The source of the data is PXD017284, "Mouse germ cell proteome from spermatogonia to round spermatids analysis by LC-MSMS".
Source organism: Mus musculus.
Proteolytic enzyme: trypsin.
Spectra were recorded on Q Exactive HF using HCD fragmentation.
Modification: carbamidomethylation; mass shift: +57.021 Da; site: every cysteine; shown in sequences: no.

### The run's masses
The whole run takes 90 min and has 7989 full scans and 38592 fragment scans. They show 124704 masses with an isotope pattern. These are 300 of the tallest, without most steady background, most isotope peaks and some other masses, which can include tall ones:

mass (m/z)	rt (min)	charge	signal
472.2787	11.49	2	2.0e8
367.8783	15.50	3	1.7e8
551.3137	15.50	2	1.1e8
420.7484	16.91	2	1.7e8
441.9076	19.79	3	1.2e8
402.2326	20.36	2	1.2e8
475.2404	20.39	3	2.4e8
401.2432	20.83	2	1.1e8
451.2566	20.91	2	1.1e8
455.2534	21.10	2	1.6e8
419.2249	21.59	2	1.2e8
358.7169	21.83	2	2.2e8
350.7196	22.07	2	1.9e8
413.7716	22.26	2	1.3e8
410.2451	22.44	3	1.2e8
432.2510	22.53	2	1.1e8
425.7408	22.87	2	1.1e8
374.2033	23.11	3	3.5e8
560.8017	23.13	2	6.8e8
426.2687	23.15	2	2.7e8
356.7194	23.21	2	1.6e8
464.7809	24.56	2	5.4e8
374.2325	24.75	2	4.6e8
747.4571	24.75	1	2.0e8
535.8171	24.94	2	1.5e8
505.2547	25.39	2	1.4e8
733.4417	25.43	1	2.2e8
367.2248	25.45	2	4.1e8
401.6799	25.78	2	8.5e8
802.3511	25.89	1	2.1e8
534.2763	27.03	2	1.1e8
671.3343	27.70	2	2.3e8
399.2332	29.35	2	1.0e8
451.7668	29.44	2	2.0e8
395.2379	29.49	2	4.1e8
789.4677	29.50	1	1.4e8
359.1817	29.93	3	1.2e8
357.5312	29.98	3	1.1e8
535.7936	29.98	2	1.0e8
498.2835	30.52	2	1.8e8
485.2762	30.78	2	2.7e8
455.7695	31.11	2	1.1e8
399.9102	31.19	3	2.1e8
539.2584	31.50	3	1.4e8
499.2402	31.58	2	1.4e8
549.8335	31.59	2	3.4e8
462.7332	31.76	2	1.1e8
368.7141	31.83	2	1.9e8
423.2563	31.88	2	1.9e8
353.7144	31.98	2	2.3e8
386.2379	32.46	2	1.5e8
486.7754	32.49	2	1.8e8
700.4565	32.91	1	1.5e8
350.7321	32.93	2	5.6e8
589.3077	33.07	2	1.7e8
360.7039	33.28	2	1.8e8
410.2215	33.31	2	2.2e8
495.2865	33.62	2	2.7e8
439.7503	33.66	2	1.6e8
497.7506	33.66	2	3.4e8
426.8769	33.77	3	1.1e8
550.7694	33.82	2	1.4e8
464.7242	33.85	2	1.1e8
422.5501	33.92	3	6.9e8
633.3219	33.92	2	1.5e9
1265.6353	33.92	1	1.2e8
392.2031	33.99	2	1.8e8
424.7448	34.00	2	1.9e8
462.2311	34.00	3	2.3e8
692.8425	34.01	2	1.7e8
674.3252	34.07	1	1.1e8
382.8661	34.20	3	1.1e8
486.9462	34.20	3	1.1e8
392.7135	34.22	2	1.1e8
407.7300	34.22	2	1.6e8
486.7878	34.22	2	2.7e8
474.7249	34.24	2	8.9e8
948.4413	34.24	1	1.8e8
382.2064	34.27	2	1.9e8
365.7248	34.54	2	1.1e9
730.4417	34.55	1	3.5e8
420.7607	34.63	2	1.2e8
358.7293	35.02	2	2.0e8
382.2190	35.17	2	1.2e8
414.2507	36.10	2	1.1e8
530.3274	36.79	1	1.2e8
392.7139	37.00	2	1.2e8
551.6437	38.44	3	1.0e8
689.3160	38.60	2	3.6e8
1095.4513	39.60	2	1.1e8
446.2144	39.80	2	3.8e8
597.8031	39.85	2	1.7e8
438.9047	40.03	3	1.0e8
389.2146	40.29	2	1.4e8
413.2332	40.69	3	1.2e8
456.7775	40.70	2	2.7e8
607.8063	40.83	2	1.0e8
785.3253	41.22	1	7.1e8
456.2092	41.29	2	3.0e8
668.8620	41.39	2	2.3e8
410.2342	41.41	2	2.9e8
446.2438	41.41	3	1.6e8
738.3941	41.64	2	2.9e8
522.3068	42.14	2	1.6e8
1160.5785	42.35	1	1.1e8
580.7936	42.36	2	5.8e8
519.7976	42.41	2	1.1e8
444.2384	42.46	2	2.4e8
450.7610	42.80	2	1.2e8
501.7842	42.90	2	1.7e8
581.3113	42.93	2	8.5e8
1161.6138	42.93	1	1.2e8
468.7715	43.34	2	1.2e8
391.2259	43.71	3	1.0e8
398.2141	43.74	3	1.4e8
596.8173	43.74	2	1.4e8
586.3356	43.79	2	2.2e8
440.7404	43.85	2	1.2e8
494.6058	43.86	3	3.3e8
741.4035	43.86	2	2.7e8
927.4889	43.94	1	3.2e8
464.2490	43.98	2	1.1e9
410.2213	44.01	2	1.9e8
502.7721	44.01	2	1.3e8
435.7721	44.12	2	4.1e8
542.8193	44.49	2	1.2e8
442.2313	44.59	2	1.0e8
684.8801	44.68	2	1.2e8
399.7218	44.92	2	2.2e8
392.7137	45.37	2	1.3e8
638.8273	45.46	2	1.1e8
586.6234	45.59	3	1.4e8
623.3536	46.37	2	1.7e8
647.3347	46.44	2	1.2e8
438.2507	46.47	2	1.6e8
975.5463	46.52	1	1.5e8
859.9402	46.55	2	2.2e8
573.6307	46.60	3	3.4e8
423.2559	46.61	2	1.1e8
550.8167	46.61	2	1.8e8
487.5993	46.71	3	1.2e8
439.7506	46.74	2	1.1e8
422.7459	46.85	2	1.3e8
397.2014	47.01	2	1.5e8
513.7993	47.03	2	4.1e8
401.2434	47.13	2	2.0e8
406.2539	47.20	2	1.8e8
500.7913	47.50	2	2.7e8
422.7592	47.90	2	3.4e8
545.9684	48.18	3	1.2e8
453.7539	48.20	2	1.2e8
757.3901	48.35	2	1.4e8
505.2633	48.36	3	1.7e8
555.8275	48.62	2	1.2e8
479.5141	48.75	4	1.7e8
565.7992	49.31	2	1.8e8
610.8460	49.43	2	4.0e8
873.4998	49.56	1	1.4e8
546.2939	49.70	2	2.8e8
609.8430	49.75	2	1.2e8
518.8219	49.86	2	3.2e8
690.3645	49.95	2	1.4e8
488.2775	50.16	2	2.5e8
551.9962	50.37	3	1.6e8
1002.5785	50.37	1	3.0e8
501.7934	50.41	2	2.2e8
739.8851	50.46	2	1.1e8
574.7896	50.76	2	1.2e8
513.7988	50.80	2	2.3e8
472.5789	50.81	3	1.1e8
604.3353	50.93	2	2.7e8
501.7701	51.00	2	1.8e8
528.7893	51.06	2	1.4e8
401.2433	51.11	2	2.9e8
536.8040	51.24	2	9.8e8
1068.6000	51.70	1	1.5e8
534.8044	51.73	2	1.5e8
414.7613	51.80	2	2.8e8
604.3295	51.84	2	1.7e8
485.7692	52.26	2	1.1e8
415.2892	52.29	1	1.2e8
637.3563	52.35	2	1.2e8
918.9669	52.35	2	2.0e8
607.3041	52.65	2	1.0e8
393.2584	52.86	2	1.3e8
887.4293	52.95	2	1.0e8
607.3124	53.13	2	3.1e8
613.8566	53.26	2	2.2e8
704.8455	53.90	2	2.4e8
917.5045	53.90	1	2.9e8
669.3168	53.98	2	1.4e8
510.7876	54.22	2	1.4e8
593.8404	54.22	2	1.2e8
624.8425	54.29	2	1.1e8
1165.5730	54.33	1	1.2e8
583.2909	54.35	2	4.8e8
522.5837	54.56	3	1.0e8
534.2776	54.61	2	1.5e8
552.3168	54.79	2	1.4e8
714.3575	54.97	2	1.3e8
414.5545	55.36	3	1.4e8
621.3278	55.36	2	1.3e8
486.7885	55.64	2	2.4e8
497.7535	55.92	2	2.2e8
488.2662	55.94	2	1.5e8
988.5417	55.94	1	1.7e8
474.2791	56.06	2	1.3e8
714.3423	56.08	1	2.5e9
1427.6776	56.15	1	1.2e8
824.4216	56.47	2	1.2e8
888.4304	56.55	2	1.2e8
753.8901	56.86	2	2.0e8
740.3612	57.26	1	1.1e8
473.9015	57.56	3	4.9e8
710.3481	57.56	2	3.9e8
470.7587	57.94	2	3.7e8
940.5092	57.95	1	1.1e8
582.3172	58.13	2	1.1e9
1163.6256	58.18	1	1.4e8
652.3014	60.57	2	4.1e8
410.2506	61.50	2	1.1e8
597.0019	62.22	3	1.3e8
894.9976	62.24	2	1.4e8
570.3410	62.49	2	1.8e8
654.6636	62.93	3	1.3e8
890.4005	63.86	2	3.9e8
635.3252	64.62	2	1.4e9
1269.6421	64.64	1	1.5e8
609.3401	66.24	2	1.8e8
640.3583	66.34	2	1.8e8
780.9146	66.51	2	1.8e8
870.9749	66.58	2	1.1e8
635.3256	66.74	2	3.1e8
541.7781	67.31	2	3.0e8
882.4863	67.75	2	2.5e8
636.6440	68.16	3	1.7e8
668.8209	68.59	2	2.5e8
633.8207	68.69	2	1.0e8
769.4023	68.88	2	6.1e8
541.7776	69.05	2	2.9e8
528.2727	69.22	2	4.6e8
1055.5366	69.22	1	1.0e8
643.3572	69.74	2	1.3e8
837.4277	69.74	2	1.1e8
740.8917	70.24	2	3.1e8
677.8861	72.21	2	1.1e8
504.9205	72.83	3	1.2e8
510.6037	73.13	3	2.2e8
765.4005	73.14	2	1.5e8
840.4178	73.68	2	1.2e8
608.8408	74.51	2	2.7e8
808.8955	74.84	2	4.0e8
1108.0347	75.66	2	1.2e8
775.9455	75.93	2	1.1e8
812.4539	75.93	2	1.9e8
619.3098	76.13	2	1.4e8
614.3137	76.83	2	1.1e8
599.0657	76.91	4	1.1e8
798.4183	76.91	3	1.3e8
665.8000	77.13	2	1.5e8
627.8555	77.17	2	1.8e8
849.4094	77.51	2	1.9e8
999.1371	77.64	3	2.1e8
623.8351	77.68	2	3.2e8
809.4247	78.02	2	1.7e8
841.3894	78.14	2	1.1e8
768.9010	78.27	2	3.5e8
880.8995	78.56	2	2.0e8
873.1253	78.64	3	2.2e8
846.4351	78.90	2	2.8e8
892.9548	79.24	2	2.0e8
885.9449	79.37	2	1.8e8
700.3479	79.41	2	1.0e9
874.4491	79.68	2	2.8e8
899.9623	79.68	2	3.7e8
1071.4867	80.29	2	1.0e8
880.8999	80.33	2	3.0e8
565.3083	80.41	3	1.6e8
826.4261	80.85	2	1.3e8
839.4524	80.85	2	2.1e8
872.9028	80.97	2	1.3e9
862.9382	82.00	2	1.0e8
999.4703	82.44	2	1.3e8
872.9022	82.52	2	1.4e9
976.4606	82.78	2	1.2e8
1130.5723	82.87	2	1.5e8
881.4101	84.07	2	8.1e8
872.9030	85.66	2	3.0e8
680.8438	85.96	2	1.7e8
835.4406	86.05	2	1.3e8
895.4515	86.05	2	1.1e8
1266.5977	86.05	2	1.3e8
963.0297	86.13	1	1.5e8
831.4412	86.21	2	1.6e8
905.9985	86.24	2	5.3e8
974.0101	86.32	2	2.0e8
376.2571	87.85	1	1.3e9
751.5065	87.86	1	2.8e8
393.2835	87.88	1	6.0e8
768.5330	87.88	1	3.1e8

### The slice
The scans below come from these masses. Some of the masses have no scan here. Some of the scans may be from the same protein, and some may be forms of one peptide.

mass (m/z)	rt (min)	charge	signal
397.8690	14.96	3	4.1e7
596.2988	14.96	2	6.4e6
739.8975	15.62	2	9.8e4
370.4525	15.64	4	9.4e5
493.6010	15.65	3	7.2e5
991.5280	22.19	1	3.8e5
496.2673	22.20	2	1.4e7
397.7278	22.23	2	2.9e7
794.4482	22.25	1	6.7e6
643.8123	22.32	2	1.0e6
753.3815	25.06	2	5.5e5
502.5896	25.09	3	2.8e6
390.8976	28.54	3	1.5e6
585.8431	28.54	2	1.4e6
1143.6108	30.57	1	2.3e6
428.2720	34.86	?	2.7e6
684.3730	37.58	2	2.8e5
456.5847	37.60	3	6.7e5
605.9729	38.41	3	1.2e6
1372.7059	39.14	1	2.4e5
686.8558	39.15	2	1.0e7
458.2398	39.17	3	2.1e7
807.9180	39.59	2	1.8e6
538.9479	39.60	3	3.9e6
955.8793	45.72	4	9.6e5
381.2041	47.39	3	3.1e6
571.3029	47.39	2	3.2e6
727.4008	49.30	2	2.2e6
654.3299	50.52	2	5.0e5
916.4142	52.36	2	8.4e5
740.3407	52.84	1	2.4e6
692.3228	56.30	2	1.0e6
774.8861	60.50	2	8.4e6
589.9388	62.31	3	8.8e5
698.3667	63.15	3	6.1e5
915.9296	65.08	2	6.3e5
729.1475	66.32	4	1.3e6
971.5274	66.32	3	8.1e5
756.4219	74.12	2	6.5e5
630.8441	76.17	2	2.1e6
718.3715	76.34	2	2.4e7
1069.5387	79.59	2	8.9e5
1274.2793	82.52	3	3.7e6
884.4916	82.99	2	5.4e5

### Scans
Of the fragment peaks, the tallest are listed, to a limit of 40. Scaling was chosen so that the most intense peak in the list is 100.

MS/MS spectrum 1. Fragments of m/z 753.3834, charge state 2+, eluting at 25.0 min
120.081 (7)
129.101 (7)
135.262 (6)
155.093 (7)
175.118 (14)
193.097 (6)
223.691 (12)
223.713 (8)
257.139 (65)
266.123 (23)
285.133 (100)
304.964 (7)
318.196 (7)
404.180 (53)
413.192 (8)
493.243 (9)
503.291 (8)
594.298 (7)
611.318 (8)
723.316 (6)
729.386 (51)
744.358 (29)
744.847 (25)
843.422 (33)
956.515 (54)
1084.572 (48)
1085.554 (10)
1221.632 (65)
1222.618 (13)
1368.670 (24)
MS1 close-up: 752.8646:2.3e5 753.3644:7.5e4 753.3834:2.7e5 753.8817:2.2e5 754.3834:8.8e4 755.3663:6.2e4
Likeliest peptide: HFHQLNPEVTQR
Reliability: very high
From: Polyamine-modulated factor 1 (Pmf1, Q9CPV5)
Fragment assignments: 175.12 = y1; 503.29 = y4; 729.39 = y6; 843.42 = y7; 956.52 = y8; 1084.57 = y9; 1221.63 = y10; 611.32 = y10++; 285.13 = b2; 404.18 = b3-H2O; 257.14 = a2; 266.12 = int HQ; 413.19 = int FHQ; 120.08 = imm. F

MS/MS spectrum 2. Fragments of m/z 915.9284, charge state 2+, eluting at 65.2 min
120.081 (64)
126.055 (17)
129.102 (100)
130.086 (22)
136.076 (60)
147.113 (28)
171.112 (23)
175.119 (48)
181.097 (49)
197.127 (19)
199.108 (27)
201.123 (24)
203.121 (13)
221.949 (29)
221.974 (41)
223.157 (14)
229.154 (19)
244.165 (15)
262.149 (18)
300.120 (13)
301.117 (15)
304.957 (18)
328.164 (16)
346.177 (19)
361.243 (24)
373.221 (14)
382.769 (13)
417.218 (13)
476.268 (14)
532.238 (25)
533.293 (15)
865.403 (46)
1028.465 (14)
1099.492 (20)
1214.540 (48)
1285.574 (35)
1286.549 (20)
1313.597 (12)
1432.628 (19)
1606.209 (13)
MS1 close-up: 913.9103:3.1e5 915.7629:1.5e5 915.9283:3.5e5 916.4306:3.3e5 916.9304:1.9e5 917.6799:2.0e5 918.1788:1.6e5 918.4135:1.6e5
Likeliest peptide: ISPTFADAYSNMGN[Deamidated]TLK
Reliability: very high
From: UDP-N-acetylglucosamine--peptide N-acetylglucosaminyltransferase 110 kDa subunit (Ogt, Q8CGY8)
Fragment assignments: 147.11 = y1; 361.24 = y3; 476.27 = y4; 533.29 = y5; 865.40 = y8; 1028.47 = y9; 1099.49 = y10; 1214.54 = y11; 1285.57 = y12; 1432.63 = y13; 201.12 = b2; 129.10 = y1-H2O; 130.09 = y1-NH3; 171.11 = int PT-CO; 181.10 = int PT-H2O; 199.11 = int PT; 328.16 = int PTF-H2O; 346.18 = int PTF; 532.24 = int PTFAD; 120.08 = imm. F; 136.08 = imm. Y

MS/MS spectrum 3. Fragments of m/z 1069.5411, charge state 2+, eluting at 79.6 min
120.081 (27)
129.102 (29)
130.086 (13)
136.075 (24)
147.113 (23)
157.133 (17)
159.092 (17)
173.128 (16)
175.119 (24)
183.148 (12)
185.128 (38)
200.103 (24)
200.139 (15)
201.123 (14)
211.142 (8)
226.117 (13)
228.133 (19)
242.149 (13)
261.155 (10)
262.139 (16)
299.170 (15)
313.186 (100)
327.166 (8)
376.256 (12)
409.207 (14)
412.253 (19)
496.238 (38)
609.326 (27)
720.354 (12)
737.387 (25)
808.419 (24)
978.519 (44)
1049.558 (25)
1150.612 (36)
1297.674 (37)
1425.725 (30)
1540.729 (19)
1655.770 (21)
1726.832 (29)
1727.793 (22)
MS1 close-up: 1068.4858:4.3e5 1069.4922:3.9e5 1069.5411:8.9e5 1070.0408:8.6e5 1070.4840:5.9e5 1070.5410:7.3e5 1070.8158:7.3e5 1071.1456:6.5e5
Likeliest peptide: LAQVADDGAFTAGLAQLSFDK
Reliability: very high
From: HEAT repeat-containing protein 5A (Heatr5a, Q5PRF0)
Fragment assignments: 147.11 = y1; 262.14 = y2; 409.21 = y3; 496.24 = y4; 609.33 = y5; 737.39 = y6; 808.42 = y7; 978.52 = y9; 1049.56 = y10; 1150.61 = y11; 1297.67 = y12; 1425.73 = y14; 1655.77 = y16; 1726.83 = y17; 185.13 = b2; 313.19 = b3; 412.25 = b4; 129.10 = y1-H2O; 130.09 = y1-NH3; 720.35 = y6-NH3; 157.13 = a2; 173.13 = int LS-CO; 200.10 = int AQ; 200.14 = int QV-CO; 201.12 = int LS; 228.13 = int QV; 242.15 = int QL; 299.17 = int AQV; 120.08 = imm. F

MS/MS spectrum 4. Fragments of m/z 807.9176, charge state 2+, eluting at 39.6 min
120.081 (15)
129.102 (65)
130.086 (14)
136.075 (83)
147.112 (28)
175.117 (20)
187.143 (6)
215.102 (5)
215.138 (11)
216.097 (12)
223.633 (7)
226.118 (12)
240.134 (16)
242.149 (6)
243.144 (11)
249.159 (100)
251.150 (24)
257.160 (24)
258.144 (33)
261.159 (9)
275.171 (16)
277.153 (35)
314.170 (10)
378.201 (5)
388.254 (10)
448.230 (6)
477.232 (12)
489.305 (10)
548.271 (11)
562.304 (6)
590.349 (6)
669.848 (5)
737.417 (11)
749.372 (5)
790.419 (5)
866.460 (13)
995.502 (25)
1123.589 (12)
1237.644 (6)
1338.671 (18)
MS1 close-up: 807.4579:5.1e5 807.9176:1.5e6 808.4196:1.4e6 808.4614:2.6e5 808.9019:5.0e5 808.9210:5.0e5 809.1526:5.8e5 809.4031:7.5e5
Likeliest peptide: YITNKEEFTTLQK
Reliability: very high
From: Pleckstrin homology domain-containing family A member 8 (Plekha8, Q80W71)
Fragment assignments: 147.11 = y1; 275.17 = y2; 388.25 = y3; 489.31 = y4; 590.35 = y5; 737.42 = y6; 866.46 = y7; 995.50 = y8; 1123.59 = y9; 562.30 = y9++; 1237.64 = y10; 1338.67 = y11; 669.85 = y11++; 277.15 = b2; 378.20 = b3; 749.37 = b6; 129.10 = y1-H2O; 130.09 = y1-NH3; 257.16 = y2-H2O; 258.14 = y2-NH3; 249.16 = a2; 187.14 = int IT-CO; 215.14 = int IT; 216.10 = int TN; 242.15 = int LQ; 243.14 = int NK; 120.08 = imm. F; 136.08 = imm. Y

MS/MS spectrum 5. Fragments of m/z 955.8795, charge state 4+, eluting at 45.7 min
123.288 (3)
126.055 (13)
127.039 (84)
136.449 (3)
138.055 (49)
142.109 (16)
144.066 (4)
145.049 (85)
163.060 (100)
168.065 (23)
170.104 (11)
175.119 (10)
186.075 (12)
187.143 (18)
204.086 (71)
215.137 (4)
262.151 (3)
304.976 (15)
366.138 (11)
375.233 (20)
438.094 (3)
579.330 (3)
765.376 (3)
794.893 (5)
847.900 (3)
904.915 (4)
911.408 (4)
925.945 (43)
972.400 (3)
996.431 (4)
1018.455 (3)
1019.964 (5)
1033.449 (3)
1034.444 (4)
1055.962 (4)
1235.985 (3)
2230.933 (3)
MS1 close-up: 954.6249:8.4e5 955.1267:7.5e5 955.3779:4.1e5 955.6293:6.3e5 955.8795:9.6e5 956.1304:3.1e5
Likeliest peptide: unassigned

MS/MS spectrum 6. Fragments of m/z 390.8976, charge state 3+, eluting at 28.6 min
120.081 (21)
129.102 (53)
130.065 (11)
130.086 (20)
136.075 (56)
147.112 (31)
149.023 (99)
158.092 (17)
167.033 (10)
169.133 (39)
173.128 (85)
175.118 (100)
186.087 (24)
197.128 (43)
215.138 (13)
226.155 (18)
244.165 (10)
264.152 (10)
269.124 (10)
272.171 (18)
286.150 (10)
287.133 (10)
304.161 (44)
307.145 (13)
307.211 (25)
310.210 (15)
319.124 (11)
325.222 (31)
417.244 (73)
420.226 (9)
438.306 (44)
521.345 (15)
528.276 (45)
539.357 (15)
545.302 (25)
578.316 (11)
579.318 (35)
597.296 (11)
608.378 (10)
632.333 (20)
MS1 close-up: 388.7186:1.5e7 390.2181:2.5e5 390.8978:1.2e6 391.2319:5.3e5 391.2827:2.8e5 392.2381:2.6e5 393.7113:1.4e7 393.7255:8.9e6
Likeliest peptide: KPVLTSQLER
Reliability: very high
From: Aldehyde dehydrogenase family 16 member A1 (Aldh16a1, Q571I9)
Fragment assignments: 175.12 = y1; 304.16 = y2; 417.24 = y3; 545.30 = y4; 632.33 = y5; 226.16 = b2; 325.22 = b3; 438.31 = b4; 539.36 = b5; 158.09 = y1-NH3; 286.15 = y2-H2O; 287.13 = y2-NH3; 528.28 = y4-NH3; 264.15 = y4-H2O++; 307.21 = b3-H2O; 521.35 = b5-H2O; 608.38 = b6-H2O; 169.13 = int PV-CO; 197.13 = int PV; 215.14 = int LT; 310.21 = int PVL

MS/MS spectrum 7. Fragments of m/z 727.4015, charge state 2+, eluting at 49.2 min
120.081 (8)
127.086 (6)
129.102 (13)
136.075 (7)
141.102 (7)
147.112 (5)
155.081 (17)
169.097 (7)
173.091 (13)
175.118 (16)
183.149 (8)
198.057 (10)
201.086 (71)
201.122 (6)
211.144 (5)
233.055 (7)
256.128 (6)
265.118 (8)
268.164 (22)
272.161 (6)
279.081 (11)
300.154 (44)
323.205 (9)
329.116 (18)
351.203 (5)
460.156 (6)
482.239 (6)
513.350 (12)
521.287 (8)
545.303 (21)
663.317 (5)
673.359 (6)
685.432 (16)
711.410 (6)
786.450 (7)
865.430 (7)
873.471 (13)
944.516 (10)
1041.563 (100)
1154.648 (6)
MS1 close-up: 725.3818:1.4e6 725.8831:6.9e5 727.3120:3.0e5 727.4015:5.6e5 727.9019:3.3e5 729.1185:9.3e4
Likeliest peptide: AEVLPASLQPTTAR
Reliability: very high
From: Nuclear receptor coactivator 1 (Ncoa1, P70365)
Fragment assignments: 175.12 = y1; 545.30 = y5; 673.36 = y6; 786.45 = y7; 873.47 = y8; 944.52 = y9; 1041.56 = y10; 521.29 = y10++; 1154.65 = y11; 201.09 = b2; 300.15 = b3; 173.09 = a2; 272.16 = a3; 141.10 = int PA-CO; 169.10 = int PA; 183.15 = int LP-CO; 201.12 = int SL; 211.14 = int LP; 256.13 = int PAS

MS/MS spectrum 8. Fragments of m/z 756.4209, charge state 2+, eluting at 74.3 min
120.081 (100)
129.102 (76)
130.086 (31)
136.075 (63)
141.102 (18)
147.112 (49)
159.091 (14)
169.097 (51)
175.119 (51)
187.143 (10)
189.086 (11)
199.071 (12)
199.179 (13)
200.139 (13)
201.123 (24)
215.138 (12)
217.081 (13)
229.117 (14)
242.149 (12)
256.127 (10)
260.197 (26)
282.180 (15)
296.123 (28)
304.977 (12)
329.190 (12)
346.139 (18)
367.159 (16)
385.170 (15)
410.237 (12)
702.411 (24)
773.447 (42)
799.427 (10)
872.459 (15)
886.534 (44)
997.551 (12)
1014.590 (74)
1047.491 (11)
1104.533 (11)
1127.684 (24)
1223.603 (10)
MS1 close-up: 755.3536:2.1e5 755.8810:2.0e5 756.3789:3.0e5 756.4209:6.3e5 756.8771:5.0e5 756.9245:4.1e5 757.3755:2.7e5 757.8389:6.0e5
Likeliest peptide: ESPAIQLASLEVVR
Reliability: very high
From: HEAT repeat-containing protein 5A (Heatr5a, Q5PRF0)
Fragment assignments: 175.12 = y1; 702.41 = y6; 773.45 = y7; 886.53 = y8; 1014.59 = y9; 1127.68 = y10; 217.08 = b2; 385.17 = b4; 199.07 = b2-H2O; 296.12 = b3-H2O; 367.16 = b4-H2O; 189.09 = a2; 256.13 = int SPA; 282.18 = int PAI; 410.24 = int PAIQ

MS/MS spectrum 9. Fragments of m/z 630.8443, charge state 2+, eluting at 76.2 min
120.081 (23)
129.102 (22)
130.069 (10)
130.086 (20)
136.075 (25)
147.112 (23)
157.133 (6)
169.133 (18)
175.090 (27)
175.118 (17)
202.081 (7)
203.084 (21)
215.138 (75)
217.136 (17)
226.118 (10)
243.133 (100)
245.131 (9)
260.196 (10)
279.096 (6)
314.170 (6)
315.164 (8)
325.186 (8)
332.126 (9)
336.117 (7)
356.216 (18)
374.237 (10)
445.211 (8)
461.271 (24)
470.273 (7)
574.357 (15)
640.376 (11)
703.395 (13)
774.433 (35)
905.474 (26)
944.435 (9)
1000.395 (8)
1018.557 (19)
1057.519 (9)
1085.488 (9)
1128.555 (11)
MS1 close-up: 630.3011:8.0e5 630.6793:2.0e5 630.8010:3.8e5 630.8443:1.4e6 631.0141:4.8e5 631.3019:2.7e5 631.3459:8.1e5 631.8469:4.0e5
Likeliest peptide: LELMAEISNLK
Reliability: very high
From: Liprin-beta-1 (Ppfibp1, Q8C8U0)
Fragment assignments: 147.11 = y1; 260.20 = y2; 374.24 = y3; 461.27 = y4; 574.36 = y5; 703.40 = y6; 774.43 = y7; 905.47 = y8; 1018.56 = y9; 243.13 = b2; 356.22 = b3; 129.10 = y1-H2O; 130.09 = y1-NH3; 215.14 = a2; 175.09 = int MA-CO; 202.08 = int SN; 203.08 = int MA; 217.14 = int LM-CO; 245.13 = int LM; 314.17 = int AEI; 315.16 = int ISN; 332.13 = int MAE; 445.21 = int ELMA

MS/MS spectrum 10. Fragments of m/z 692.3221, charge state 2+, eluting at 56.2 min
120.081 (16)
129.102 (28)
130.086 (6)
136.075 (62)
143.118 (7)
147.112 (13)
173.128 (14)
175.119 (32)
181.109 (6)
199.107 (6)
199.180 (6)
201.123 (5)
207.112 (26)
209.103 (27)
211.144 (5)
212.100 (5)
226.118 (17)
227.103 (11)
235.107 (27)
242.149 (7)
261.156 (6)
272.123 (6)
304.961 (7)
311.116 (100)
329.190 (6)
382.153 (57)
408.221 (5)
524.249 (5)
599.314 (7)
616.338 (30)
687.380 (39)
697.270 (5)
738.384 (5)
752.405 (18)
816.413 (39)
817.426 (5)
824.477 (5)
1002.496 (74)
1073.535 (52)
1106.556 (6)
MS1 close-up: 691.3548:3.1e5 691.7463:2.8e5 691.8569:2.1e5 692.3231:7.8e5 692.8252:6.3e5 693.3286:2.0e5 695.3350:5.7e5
Likeliest peptide: [Acetyl]-MHAWEAPGSLSR
Reliability: very high
From: Rhomboid domain-containing protein 3 (Rhbdd3, Q8BP97)
Fragment assignments: 175.12 = y1; 616.34 = y6; 687.38 = y7; 816.41 = y8; 1002.50 = y9; 1073.54 = y10; 311.12 = b2; 382.15 = b3; 697.27 = b5; 599.31 = y6-NH3; 173.13 = int SL-CO; 181.11 = int HA-CO; 201.12 = int SL; 209.10 = int HA; 226.12 = int APG

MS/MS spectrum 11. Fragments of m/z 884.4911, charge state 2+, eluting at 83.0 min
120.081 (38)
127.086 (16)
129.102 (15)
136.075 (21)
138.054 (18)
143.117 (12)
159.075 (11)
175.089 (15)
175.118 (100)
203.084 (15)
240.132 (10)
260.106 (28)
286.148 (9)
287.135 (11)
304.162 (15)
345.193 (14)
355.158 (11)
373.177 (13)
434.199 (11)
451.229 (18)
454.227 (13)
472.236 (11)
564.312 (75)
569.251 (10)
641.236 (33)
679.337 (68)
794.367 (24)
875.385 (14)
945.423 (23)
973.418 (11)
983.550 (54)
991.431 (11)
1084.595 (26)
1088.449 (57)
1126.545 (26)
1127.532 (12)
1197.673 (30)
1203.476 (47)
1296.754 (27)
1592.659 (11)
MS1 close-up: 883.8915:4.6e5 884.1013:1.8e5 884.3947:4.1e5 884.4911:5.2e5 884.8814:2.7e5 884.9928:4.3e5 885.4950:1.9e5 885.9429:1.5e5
Likeliest peptide: GTVDVVLTPLVAEALDR
Reliability: high
From: Bridge-like lipid transfer protein family member 1 (Bltp1, A2AAE1)
Fragment assignments: 175.12 = y1; 983.55 = y9; 1084.60 = y10; 1197.67 = y11; 1296.75 = y12; 159.08 = b2; 373.18 = b4; 472.24 = b5; 240.13 = b3-H2O; 355.16 = b4-H2O; 454.23 = b5-H2O

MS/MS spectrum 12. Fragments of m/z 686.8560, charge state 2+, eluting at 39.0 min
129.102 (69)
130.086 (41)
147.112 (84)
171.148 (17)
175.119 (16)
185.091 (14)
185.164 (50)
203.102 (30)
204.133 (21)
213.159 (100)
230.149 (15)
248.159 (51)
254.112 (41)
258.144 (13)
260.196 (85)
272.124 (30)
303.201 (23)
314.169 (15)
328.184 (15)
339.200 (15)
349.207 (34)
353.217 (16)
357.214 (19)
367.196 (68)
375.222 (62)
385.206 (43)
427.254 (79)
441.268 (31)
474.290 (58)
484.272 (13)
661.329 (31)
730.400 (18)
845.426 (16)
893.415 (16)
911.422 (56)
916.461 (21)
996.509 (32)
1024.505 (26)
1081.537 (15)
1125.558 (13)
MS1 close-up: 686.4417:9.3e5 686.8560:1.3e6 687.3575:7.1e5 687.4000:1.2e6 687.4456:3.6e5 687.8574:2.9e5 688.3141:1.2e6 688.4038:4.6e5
Likeliest peptide: IFREDYSITTK
Reliability: very high
From: Probable ATP-dependent RNA helicase DDX23 (Ddx23, D3Z0M9)
Fragment assignments: 147.11 = y1; 248.16 = y2; 349.21 = y3; 661.33 = b5; 911.42 = b7; 1024.51 = b8; 1125.56 = b9; 129.10 = y1-H2O; 130.09 = y1-NH3; 230.15 = y2-H2O; 893.42 = b7-H2O; 996.51 = a8

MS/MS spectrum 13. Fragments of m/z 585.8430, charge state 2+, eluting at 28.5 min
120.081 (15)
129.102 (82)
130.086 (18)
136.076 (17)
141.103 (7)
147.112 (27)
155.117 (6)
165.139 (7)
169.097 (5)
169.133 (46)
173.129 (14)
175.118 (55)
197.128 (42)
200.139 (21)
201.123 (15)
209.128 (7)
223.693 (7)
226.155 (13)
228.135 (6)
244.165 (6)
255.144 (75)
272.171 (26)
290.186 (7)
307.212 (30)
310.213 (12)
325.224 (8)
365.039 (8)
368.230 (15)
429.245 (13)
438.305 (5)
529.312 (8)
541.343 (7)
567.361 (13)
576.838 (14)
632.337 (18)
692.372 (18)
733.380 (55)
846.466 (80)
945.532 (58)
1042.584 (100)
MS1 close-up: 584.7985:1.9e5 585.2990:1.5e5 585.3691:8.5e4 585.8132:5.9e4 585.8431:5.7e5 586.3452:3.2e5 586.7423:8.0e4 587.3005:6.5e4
The same neutral mass as scan 6, at another charge and at about the same time. The peaks in common include that scan's b2, b3, b4, y1 and y5.
Likeliest peptide: KPVLTSQLER
Reliability: very high
From: Aldehyde dehydrogenase family 16 member A1 (Aldh16a1, Q571I9)
Fragment assignments: 175.12 = y1; 632.34 = y5; 733.38 = y6; 846.47 = y7; 945.53 = y8; 1042.58 = y9; 226.16 = b2; 325.22 = b3; 438.31 = b4; 209.13 = b2-NH3; 307.21 = b3-H2O; 576.84 = precursor-H2O++; 169.13 = int PV-CO; 197.13 = int PV; 310.21 = int PVL

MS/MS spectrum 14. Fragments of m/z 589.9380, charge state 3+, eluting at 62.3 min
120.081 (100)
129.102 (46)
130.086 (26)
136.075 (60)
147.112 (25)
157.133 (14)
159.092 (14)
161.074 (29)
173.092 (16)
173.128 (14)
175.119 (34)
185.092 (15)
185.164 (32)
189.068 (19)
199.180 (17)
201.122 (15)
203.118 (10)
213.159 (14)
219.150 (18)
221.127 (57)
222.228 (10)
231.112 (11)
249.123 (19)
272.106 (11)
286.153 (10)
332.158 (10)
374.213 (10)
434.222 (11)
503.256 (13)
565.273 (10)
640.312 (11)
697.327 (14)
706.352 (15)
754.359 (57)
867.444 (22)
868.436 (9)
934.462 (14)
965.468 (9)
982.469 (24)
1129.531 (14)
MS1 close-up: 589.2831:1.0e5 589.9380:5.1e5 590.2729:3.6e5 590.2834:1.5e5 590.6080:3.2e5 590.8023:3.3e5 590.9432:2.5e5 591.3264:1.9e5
Likeliest peptide: GMTFTTFDLGGHEQAR
Reliability: very high
From: small monomeric GTPase (Sar1a, Q99JZ4)
Fragment assignments: 175.12 = y1; 374.21 = y3; 503.26 = y4; 640.31 = y5; 697.33 = y6; 754.36 = y7; 867.44 = y8; 434.22 = y8++; 982.47 = y9; 1129.53 = y10; 565.27 = y10++; 189.07 = b2; 272.11 = b3-H2O; 161.07 = a2; 221.13 = int TF-CO; 231.11 = int TF-H2O; 249.12 = int TF; 120.08 = imm. F

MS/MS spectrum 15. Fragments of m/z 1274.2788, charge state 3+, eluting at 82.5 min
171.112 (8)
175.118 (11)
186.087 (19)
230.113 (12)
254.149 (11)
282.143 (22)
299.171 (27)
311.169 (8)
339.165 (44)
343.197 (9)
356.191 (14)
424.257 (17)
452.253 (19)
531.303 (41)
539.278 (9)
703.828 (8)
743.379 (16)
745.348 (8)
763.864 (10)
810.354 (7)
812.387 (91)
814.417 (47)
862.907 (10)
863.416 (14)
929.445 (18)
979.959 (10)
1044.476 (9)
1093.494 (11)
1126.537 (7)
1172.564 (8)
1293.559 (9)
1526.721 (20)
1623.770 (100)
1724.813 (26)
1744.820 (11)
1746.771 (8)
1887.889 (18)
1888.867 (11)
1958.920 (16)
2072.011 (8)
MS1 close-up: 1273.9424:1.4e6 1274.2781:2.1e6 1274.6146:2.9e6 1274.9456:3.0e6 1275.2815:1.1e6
Likeliest peptide: QGIGLSTSSDSEMITQLLAYTPPQEKDDAPDWVAR at M+1
Reliability: very high
From: Amidophosphoribosyltransferase (Ppat, Q8CIH9)
Fragment assignments: 175.12 = y1; 531.30 = y4; 743.38 = y6; 814.42 = y7; 929.45 = y8; 1044.48 = y9; 1172.56 = y10; 1526.72 = y13; 763.86 = y13++; 1623.77 = y14; 812.39 = y14++; 1724.81 = y15; 862.91 = y15++; 1887.89 = y16; 1958.92 = y17; 979.96 = y17++; 2072.01 = y18; 186.09 = b2; 299.17 = b3; 356.19 = b4; 1293.56 = b13; 282.14 = b3-NH3; 339.17 = b4-NH3; 452.25 = b5-NH3; 539.28 = b6-NH3; 171.11 = int GI; 230.11 = int TQ; 343.20 = int ITQ; 863.42 = y15++ iso1

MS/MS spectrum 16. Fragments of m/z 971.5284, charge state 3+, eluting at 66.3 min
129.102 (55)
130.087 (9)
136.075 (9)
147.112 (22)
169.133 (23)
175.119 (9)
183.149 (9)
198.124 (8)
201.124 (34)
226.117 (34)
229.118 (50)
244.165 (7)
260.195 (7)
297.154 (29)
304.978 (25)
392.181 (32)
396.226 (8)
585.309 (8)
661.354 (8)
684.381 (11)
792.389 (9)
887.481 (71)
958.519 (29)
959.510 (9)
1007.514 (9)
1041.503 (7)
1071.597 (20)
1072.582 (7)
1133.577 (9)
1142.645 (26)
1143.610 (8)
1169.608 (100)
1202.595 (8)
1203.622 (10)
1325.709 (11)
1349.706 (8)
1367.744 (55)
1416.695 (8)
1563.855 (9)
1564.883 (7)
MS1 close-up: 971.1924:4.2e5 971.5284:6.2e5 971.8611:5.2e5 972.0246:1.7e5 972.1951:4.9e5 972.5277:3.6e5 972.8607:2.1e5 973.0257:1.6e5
Likeliest peptide: EVLPIHSEDISKPVPQALAPSDQSLLK at M+1
Reliability: high
From: PHD and RING finger domain-containing protein 1 (Phrf1, A6H619)
Fragment assignments: 147.11 = y1; 260.20 = y2; 887.48 = y8; 958.52 = y9; 1071.60 = y10; 1142.65 = y11; 1367.74 = y13; 684.38 = y13++; 1563.86 = y15; 229.12 = b2; 1133.58 = b10; 129.10 = y1-H2O; 130.09 = y1-NH3; 1202.60 = b11-H2O; 201.12 = a2; 198.12 = int PQ-CO; 226.12 = int PQ; 297.15 = int PQA; 396.23 = int VPQA

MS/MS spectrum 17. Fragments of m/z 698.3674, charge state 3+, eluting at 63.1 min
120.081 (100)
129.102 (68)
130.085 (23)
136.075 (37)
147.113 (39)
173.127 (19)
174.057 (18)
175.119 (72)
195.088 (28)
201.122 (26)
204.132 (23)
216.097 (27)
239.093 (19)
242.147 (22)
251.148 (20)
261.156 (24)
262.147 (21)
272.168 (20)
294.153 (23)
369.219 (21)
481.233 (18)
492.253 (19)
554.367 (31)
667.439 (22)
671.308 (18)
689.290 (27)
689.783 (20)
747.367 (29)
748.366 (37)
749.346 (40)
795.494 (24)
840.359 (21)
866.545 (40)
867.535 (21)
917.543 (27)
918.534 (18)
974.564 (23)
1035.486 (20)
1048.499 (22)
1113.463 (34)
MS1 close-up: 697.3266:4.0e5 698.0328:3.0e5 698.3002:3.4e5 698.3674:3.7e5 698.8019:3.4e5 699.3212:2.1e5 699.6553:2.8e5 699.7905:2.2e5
Likeliest peptide: KLQLALQALGSEEETNYGK at M+1
Reliability: very high
From: Liprin-beta-1 (Ppfibp1, Q8C8U0)
Fragment assignments: 147.11 = y1; 204.13 = y2; 481.23 = y4; 840.36 = y7; 1113.46 = y10; 554.37 = b5; 667.44 = b6; 795.49 = b7; 866.55 = b8; 129.10 = y1-H2O; 130.09 = y1-NH3; 242.15 = int ALG; 136.08 = imm. Y

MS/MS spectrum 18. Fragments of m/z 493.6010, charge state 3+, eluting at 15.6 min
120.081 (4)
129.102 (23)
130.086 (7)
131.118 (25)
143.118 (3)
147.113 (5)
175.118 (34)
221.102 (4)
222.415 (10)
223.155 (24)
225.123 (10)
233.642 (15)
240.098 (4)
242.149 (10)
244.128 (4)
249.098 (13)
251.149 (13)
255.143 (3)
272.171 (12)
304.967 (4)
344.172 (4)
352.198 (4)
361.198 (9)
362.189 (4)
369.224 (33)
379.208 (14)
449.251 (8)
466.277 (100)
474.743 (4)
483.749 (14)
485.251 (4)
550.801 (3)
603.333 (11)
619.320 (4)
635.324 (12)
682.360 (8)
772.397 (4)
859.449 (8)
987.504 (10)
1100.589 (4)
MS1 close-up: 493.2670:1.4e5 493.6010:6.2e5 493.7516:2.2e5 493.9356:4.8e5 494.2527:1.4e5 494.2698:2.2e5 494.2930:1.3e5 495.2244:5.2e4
Likeliest peptide: LQHIQQQHPPPR
Reliability: very high
From: a variant or close relative of Transcription intermediary factor 1-alpha (Trim24, Q64127)
Fragment assignments: 175.12 = y1; 272.17 = y2; 369.22 = y3; 466.28 = y4; 233.64 = y4++; 603.33 = y5; 859.45 = y7; 987.50 = y8; 1100.59 = y9; 550.80 = y9++; 619.32 = y10++; 242.15 = b2; 379.21 = b3; 255.14 = y2-NH3; 352.20 = y3-NH3; 449.25 = y4-NH3; 225.12 = b2-NH3; 361.20 = b3-H2O; 223.16 = int HI-CO; 251.15 = int HI

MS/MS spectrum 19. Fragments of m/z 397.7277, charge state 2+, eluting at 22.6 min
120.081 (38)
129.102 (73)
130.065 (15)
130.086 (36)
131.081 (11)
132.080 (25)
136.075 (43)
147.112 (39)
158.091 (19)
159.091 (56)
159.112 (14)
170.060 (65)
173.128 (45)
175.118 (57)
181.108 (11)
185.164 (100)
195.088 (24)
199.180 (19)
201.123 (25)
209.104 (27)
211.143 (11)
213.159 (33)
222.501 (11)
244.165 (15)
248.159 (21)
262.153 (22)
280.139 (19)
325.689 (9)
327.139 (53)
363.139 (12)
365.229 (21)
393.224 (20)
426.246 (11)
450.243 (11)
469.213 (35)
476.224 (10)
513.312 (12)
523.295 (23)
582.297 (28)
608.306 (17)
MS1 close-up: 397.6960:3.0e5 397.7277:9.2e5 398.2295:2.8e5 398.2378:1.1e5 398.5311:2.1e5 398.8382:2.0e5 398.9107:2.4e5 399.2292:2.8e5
Likeliest peptide: SLAPGPPR
Reliability: very high
From: Twinkle mtDNA helicase (Twnk, Q8CIW5)
Fragment assignments: 175.12 = y1; 426.25 = y4; 262.15 = y5++; 201.12 = b2; 158.09 = y1-NH3; 173.13 = a2; 244.17 = a3

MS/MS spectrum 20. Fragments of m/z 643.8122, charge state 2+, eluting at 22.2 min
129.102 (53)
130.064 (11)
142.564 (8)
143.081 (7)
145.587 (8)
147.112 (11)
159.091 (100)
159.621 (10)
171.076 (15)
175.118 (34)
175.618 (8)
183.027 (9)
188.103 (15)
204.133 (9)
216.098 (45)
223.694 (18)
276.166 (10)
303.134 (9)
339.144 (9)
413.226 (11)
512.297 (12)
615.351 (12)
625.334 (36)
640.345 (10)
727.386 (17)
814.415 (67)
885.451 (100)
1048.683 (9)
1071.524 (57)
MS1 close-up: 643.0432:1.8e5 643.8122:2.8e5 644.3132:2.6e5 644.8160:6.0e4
Likeliest peptide: NTWASSQVHTR
Reliability: very high
From: ALMS1, centrosome and basal body associated (Alms1, A0A1D5RMI8)
Fragment assignments: 175.12 = y1; 276.17 = y2; 413.23 = y3; 512.30 = y4; 640.35 = y5; 727.39 = y6; 814.42 = y7; 885.45 = y8; 1071.52 = y9; 216.10 = b2; 188.10 = a2; 159.09 = imm. W

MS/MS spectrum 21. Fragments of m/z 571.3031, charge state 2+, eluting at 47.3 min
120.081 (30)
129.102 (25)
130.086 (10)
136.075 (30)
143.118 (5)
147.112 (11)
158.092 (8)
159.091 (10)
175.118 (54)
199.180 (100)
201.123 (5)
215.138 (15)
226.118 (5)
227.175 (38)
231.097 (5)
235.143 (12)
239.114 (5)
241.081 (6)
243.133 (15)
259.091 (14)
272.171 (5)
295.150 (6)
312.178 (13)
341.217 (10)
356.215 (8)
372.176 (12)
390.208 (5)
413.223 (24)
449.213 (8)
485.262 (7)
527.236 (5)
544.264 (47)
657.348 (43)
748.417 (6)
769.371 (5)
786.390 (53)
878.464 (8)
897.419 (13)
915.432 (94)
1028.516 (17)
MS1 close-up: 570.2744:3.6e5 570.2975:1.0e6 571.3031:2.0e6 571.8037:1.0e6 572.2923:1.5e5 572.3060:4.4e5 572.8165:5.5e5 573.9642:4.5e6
Likeliest peptide: LLEEIMTHR
Reliability: very high
From: Structural maintenance of chromosomes protein 6 (Smc6, Q924W5)
Fragment assignments: 175.12 = y1; 312.18 = y2; 413.22 = y3; 544.26 = y4; 657.35 = y5; 786.39 = y6; 915.43 = y7; 1028.52 = y8; 227.18 = b2; 356.22 = b3; 485.26 = b4; 158.09 = y1-NH3; 295.15 = y2-NH3; 527.24 = y4-NH3; 897.42 = y7-H2O; 449.21 = y7-H2O++; 199.18 = a2; 215.14 = int LE-CO; 231.10 = int EE-CO; 239.11 = int TH; 241.08 = int EE-H2O; 243.13 = int LE; 259.09 = int EE; 372.18 = int LEE

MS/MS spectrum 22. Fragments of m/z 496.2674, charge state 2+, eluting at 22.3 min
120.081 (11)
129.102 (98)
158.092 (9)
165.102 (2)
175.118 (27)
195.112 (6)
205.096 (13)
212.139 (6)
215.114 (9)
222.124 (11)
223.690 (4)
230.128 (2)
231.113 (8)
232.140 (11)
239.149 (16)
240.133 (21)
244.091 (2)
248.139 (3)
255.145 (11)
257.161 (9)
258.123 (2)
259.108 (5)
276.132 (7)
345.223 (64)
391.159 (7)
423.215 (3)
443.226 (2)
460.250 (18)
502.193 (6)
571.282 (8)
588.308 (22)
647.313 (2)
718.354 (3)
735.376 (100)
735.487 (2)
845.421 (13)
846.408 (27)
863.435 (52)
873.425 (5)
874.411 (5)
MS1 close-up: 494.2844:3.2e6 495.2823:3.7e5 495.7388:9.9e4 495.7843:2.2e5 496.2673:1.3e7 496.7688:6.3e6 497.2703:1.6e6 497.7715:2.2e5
Likeliest peptide: KQFQDLGR
Reliability: very high
From: Probable ATP-dependent RNA helicase DDX23 (Ddx23, D3Z0M9)
Fragment assignments: 175.12 = y1; 232.14 = y2; 345.22 = y3; 460.25 = y4; 588.31 = y5; 735.38 = y6; 863.44 = y7; 257.16 = b2; 647.31 = b5; 158.09 = y1-NH3; 215.11 = y2-NH3; 443.23 = y4-NH3; 571.28 = y5-NH3; 718.35 = y6-NH3; 845.42 = y7-H2O; 846.41 = y7-NH3; 423.22 = y7-H2O++; 239.15 = b2-H2O; 240.13 = b2-NH3; 244.09 = int QD; 248.14 = int QF-CO; 276.13 = int QF; 391.16 = int FQD; 120.08 = imm. F

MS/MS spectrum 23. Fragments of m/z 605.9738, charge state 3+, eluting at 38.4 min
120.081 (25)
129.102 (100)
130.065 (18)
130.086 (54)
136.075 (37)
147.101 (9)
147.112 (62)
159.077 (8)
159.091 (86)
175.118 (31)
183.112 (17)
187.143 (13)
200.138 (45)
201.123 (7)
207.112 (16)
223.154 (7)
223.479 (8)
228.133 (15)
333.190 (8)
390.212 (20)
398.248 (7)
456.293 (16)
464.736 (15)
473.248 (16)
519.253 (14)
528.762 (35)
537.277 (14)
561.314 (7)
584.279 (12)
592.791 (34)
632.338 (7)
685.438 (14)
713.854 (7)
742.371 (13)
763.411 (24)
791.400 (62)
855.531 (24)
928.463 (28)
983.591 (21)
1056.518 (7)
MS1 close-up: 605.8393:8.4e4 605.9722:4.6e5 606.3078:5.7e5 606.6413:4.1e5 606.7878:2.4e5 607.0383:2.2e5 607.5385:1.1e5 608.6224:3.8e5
Likeliest peptide: RLQYTEHQQLEGWK
Reliability: very high
From: Upstream-binding protein 1 (Ubp1, Q811S7)
Fragment assignments: 147.11 = y1; 333.19 = y2; 390.21 = y3; 519.25 = y4; 632.34 = y5; 398.25 = b3; 561.31 = b4; 791.40 = b6; 928.46 = b7; 464.74 = b7++; 1056.52 = b8; 528.76 = b8++; 592.79 = b9++; 713.85 = b11++; 742.37 = b12++; 129.10 = y1-H2O; 130.09 = y1-NH3; 584.28 = b9-NH3++; 763.41 = a6; 136.08 = imm. Y; 159.09 = imm. W

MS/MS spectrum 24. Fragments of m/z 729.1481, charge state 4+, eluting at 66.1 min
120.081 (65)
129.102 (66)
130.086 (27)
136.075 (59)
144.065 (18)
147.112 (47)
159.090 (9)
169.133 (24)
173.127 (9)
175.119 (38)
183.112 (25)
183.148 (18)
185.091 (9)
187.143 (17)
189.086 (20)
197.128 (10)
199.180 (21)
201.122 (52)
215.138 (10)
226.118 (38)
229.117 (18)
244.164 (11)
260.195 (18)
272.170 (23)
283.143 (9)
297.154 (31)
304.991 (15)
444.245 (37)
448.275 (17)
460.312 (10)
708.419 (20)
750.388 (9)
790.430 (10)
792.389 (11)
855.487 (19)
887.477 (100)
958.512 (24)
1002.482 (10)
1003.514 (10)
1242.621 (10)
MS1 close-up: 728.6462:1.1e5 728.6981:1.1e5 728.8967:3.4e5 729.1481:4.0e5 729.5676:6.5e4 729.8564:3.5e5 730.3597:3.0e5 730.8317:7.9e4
Likeliest peptide: EVLPIHSEDISKPVPQALAPSDQSLLK at M+2
Reliability: high
From: PHD and RING finger domain-containing protein 1 (Phrf1, A6H619)
Fragment assignments: 147.11 = y1; 260.20 = y2; 187.14 = y3++; 460.31 = y4; 790.43 = y7; 887.48 = y8; 444.25 = y8++; 958.51 = y9; 229.12 = b2; 129.10 = y1-H2O; 130.09 = y1-NH3; 1002.48 = b9-H2O; 201.12 = a2; 297.15 = int PQA

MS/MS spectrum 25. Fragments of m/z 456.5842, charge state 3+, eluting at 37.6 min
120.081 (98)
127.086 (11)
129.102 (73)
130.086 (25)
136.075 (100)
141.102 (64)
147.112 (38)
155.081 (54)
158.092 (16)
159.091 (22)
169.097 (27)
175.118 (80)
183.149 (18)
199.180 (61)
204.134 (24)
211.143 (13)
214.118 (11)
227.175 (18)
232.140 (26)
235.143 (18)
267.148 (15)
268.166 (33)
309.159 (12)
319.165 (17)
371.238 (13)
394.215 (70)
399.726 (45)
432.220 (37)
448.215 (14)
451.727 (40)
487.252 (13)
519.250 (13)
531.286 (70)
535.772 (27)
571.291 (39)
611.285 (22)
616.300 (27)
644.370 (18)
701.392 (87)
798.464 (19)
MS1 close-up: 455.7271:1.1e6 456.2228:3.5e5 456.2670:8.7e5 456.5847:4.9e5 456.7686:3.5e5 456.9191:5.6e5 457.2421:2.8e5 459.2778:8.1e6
Likeliest peptide: IIAPAN[Deamidated]MERPVR
Reliability: very high
From: Abl interactor 1 (Abi1, Q8CBW3)
Fragment assignments: 175.12 = y1; 371.24 = y3; 394.22 = y6++; 451.73 = y7++; 535.77 = y9++; 571.29 = y10++; 227.18 = b2; 158.09 = y1-NH3; 199.18 = a2

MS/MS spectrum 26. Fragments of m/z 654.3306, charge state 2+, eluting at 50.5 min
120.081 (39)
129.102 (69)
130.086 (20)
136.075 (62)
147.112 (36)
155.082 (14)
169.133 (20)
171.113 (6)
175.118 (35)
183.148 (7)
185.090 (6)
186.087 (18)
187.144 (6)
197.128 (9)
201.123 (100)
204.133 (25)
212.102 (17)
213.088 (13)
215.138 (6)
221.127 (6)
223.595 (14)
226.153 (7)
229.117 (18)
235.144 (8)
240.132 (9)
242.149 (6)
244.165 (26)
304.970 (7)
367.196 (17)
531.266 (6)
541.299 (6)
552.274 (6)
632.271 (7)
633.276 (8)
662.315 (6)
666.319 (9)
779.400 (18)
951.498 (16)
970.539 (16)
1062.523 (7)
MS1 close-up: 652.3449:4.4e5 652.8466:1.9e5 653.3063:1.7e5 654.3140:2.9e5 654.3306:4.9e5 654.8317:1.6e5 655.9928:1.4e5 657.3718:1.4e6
Likeliest peptide: DIQTALNNAYGK
Reliability: very high
From: Pleckstrin homology domain-containing family A member 8 (Plekha8, Q80W71)
Fragment assignments: 147.11 = y1; 204.13 = y2; 367.20 = y3; 552.27 = y5; 666.32 = y6; 779.40 = y7; 229.12 = b2; 129.10 = y1-H2O; 130.09 = y1-NH3; 1062.52 = y10-NH3; 531.27 = y10-H2O++; 201.12 = a2; 186.09 = int NA; 242.15 = int IQ; 136.08 = imm. Y

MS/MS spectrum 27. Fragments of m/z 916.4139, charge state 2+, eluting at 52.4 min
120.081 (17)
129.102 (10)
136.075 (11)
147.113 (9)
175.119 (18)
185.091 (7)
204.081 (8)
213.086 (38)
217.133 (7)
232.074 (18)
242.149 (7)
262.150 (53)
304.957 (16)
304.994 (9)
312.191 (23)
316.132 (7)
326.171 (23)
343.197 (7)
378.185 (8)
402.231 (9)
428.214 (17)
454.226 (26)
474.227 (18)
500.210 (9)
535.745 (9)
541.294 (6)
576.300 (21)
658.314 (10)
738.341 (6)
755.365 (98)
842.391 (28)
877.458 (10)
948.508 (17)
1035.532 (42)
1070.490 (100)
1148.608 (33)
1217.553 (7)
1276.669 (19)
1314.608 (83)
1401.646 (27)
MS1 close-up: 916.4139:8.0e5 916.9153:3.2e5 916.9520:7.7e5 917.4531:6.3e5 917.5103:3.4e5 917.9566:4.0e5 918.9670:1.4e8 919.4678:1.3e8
Likeliest peptide: GSQGTSPFPMSPPSPDSR
Reliability: very high
From: Liprin-beta-1 (Ppfibp1, Q8C8U0)
Fragment assignments: 175.12 = y1; 262.15 = y2; 474.23 = y4; 658.31 = y6; 755.37 = y7; 842.39 = y8; 1070.49 = y10; 535.75 = y10++; 1217.55 = y11; 1314.61 = y12; 1401.65 = y13; 738.34 = y7-NH3; 500.21 = b6-H2O; 185.09 = int SP; 213.09 = int PD; 316.13 = int PMS; 120.08 = imm. F

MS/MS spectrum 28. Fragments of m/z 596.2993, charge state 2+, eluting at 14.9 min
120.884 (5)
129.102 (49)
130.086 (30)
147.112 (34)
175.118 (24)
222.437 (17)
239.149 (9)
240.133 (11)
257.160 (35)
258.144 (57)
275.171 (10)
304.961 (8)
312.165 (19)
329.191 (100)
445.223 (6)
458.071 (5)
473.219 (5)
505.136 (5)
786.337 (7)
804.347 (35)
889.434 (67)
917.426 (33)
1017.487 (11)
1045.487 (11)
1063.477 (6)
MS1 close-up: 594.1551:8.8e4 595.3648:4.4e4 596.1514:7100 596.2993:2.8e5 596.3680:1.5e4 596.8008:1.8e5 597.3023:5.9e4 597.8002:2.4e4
Likeliest peptide: KNAMNMNLQK
Reliability: high
From: Ciliary microtubule inner protein 4 (Cimip4, Q9D9J2)
Fragment assignments: 147.11 = y1; 275.17 = y2; 445.22 = b4; 804.35 = b7; 917.43 = b8; 1045.49 = b9; 129.10 = y1-H2O; 130.09 = y1-NH3; 257.16 = y2-H2O; 258.14 = y2-NH3; 786.34 = b7-H2O; 889.43 = a8; 1017.49 = a9; 473.22 = int NMNL

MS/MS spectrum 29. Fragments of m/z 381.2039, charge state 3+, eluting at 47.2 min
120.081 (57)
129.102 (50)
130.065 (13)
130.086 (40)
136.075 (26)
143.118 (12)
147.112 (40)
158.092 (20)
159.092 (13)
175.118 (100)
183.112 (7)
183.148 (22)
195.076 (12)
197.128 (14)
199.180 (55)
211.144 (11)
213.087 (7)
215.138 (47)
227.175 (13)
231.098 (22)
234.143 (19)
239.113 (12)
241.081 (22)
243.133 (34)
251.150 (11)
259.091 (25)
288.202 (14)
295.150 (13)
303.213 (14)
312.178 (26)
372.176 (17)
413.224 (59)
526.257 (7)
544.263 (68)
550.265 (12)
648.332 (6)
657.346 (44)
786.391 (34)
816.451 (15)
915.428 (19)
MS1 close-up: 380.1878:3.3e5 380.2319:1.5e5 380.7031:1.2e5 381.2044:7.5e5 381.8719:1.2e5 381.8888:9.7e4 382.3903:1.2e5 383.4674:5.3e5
The same neutral mass as scan 21, in a different charge state and at about the same time. Recurring here: that scan's b2, y1, y2, y3, y4, y5, y6 and y7.
Likeliest peptide: LLEEIMTHR
Reliability: very high
From: Structural maintenance of chromosomes protein 6 (Smc6, Q924W5)
Fragment assignments: 175.12 = y1; 312.18 = y2; 413.22 = y3; 544.26 = y4; 657.35 = y5; 786.39 = y6; 915.43 = y7; 227.18 = b2; 158.09 = y1-NH3; 295.15 = y2-NH3; 526.26 = y4-H2O; 199.18 = a2; 215.14 = int LE-CO; 231.10 = int EE-CO; 239.11 = int TH; 241.08 = int EE-H2O; 243.13 = int LE; 259.09 = int EE; 372.18 = int LEE

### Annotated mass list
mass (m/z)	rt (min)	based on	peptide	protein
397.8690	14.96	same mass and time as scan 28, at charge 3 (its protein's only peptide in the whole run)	KNAMNMNLQK	Cimip4 (rests on one peptide)
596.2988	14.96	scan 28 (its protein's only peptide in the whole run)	KNAMNMNLQK	Cimip4 (rests on one peptide)
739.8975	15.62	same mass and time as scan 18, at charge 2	LQHIQQQHPPPR	a variant or close relative of Trim24
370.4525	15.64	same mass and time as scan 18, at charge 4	LQHIQQQHPPPR	a variant or close relative of Trim24
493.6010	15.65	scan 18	LQHIQQQHPPPR	a variant or close relative of Trim24
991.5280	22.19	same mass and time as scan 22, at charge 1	KQFQDLGR	Ddx23
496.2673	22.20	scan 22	KQFQDLGR	Ddx23
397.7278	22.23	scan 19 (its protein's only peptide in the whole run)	SLAPGPPR	Twnk (rests on one peptide)
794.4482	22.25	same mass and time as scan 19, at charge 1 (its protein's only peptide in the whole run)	SLAPGPPR	Twnk (rests on one peptide)
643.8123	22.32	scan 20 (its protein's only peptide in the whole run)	NTWASSQVHTR	Alms1 (rests on one peptide)
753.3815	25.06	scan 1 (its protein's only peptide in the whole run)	HFHQLNPEVTQR	Pmf1 (rests on one peptide)
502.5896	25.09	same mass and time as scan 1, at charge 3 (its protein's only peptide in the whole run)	HFHQLNPEVTQR	Pmf1 (rests on one peptide)
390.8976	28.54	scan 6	KPVLTSQLER	Aldh16a1
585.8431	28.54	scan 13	KPVLTSQLER	Aldh16a1
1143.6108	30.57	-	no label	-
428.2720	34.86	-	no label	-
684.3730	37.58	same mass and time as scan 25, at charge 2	IIAPAN[Deamidated]MERPVR	Abi1
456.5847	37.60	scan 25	IIAPAN[Deamidated]MERPVR	Abi1
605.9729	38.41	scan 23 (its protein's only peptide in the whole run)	RLQYTEHQQLEGWK	Ubp1 (rests on one peptide)
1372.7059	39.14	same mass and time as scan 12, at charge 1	IFREDYSITTK	Ddx23
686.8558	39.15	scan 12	IFREDYSITTK	Ddx23
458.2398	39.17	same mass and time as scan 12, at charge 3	IFREDYSITTK	Ddx23
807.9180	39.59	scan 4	YITNKEEFTTLQK	Plekha8
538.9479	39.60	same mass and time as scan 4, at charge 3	YITNKEEFTTLQK	Plekha8
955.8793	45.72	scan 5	no label	-
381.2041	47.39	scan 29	LLEEIMTHR	Smc6
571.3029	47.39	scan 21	LLEEIMTHR	Smc6
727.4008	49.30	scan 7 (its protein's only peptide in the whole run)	AEVLPASLQPTTAR	Ncoa1 (rests on one peptide)
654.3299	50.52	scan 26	DIQTALNNAYGK	Plekha8
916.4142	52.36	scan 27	GSQGTSPFPMSPPSPDSR	Ppfibp1
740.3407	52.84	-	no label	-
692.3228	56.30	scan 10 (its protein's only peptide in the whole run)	[Acetyl]-MHAWEAPGSLSR	Rhbdd3 (rests on one peptide)
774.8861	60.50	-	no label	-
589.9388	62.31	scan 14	GMTFTTFDLGGHEQAR	Sar1a
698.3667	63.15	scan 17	KLQLALQALGSEEETNYGK at M+1	Ppfibp1
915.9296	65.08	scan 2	ISPTFADAYSNMGN[Deamidated]TLK	Ogt
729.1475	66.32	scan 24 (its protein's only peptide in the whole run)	EVLPIHSEDISKPVPQALAPSDQSLLK at M+2	Phrf1 (rests on one peptide)
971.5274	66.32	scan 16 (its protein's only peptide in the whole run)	EVLPIHSEDISKPVPQALAPSDQSLLK at M+1	Phrf1 (rests on one peptide)
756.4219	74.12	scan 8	ESPAIQLASLEVVR	Heatr5a
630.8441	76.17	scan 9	LELMAEISNLK	Ppfibp1
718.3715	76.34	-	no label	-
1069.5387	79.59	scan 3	LAQVADDGAFTAGLAQLSFDK	Heatr5a
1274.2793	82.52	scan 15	QGIGLSTSSDSEMITQLLAYTPPQEKDDAPDWVAR at M+1	Ppat
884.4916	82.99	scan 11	GTVDVVLTPLVAEALDR	Bltp1

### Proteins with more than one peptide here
- Scans 3 and 8: 2 peptides of HEAT repeat-containing protein 5A (Heatr5a, Q5PRF0). These scans cover residues 881-901 and 1618-1631 of its 2038 residues.
- Scans 4 and 26: 2 peptides of Pleckstrin homology domain-containing family A member 8 (Plekha8, Q80W71). These scans cover residues 372-384 and 428-439 of its 519 residues.
- Scans 9, 17 and 27: 3 peptides of Liprin-beta-1 (Ppfibp1, Q8C8U0). These scans cover residues 170-180, 525-542 and 659-677 of its 969 residues.
- Scans 12 and 22: 2 peptides of Probable ATP-dependent RNA helicase DDX23 (Ddx23, D3Z0M9). These scans cover residues 195-202 and 371-381 of its 819 residues.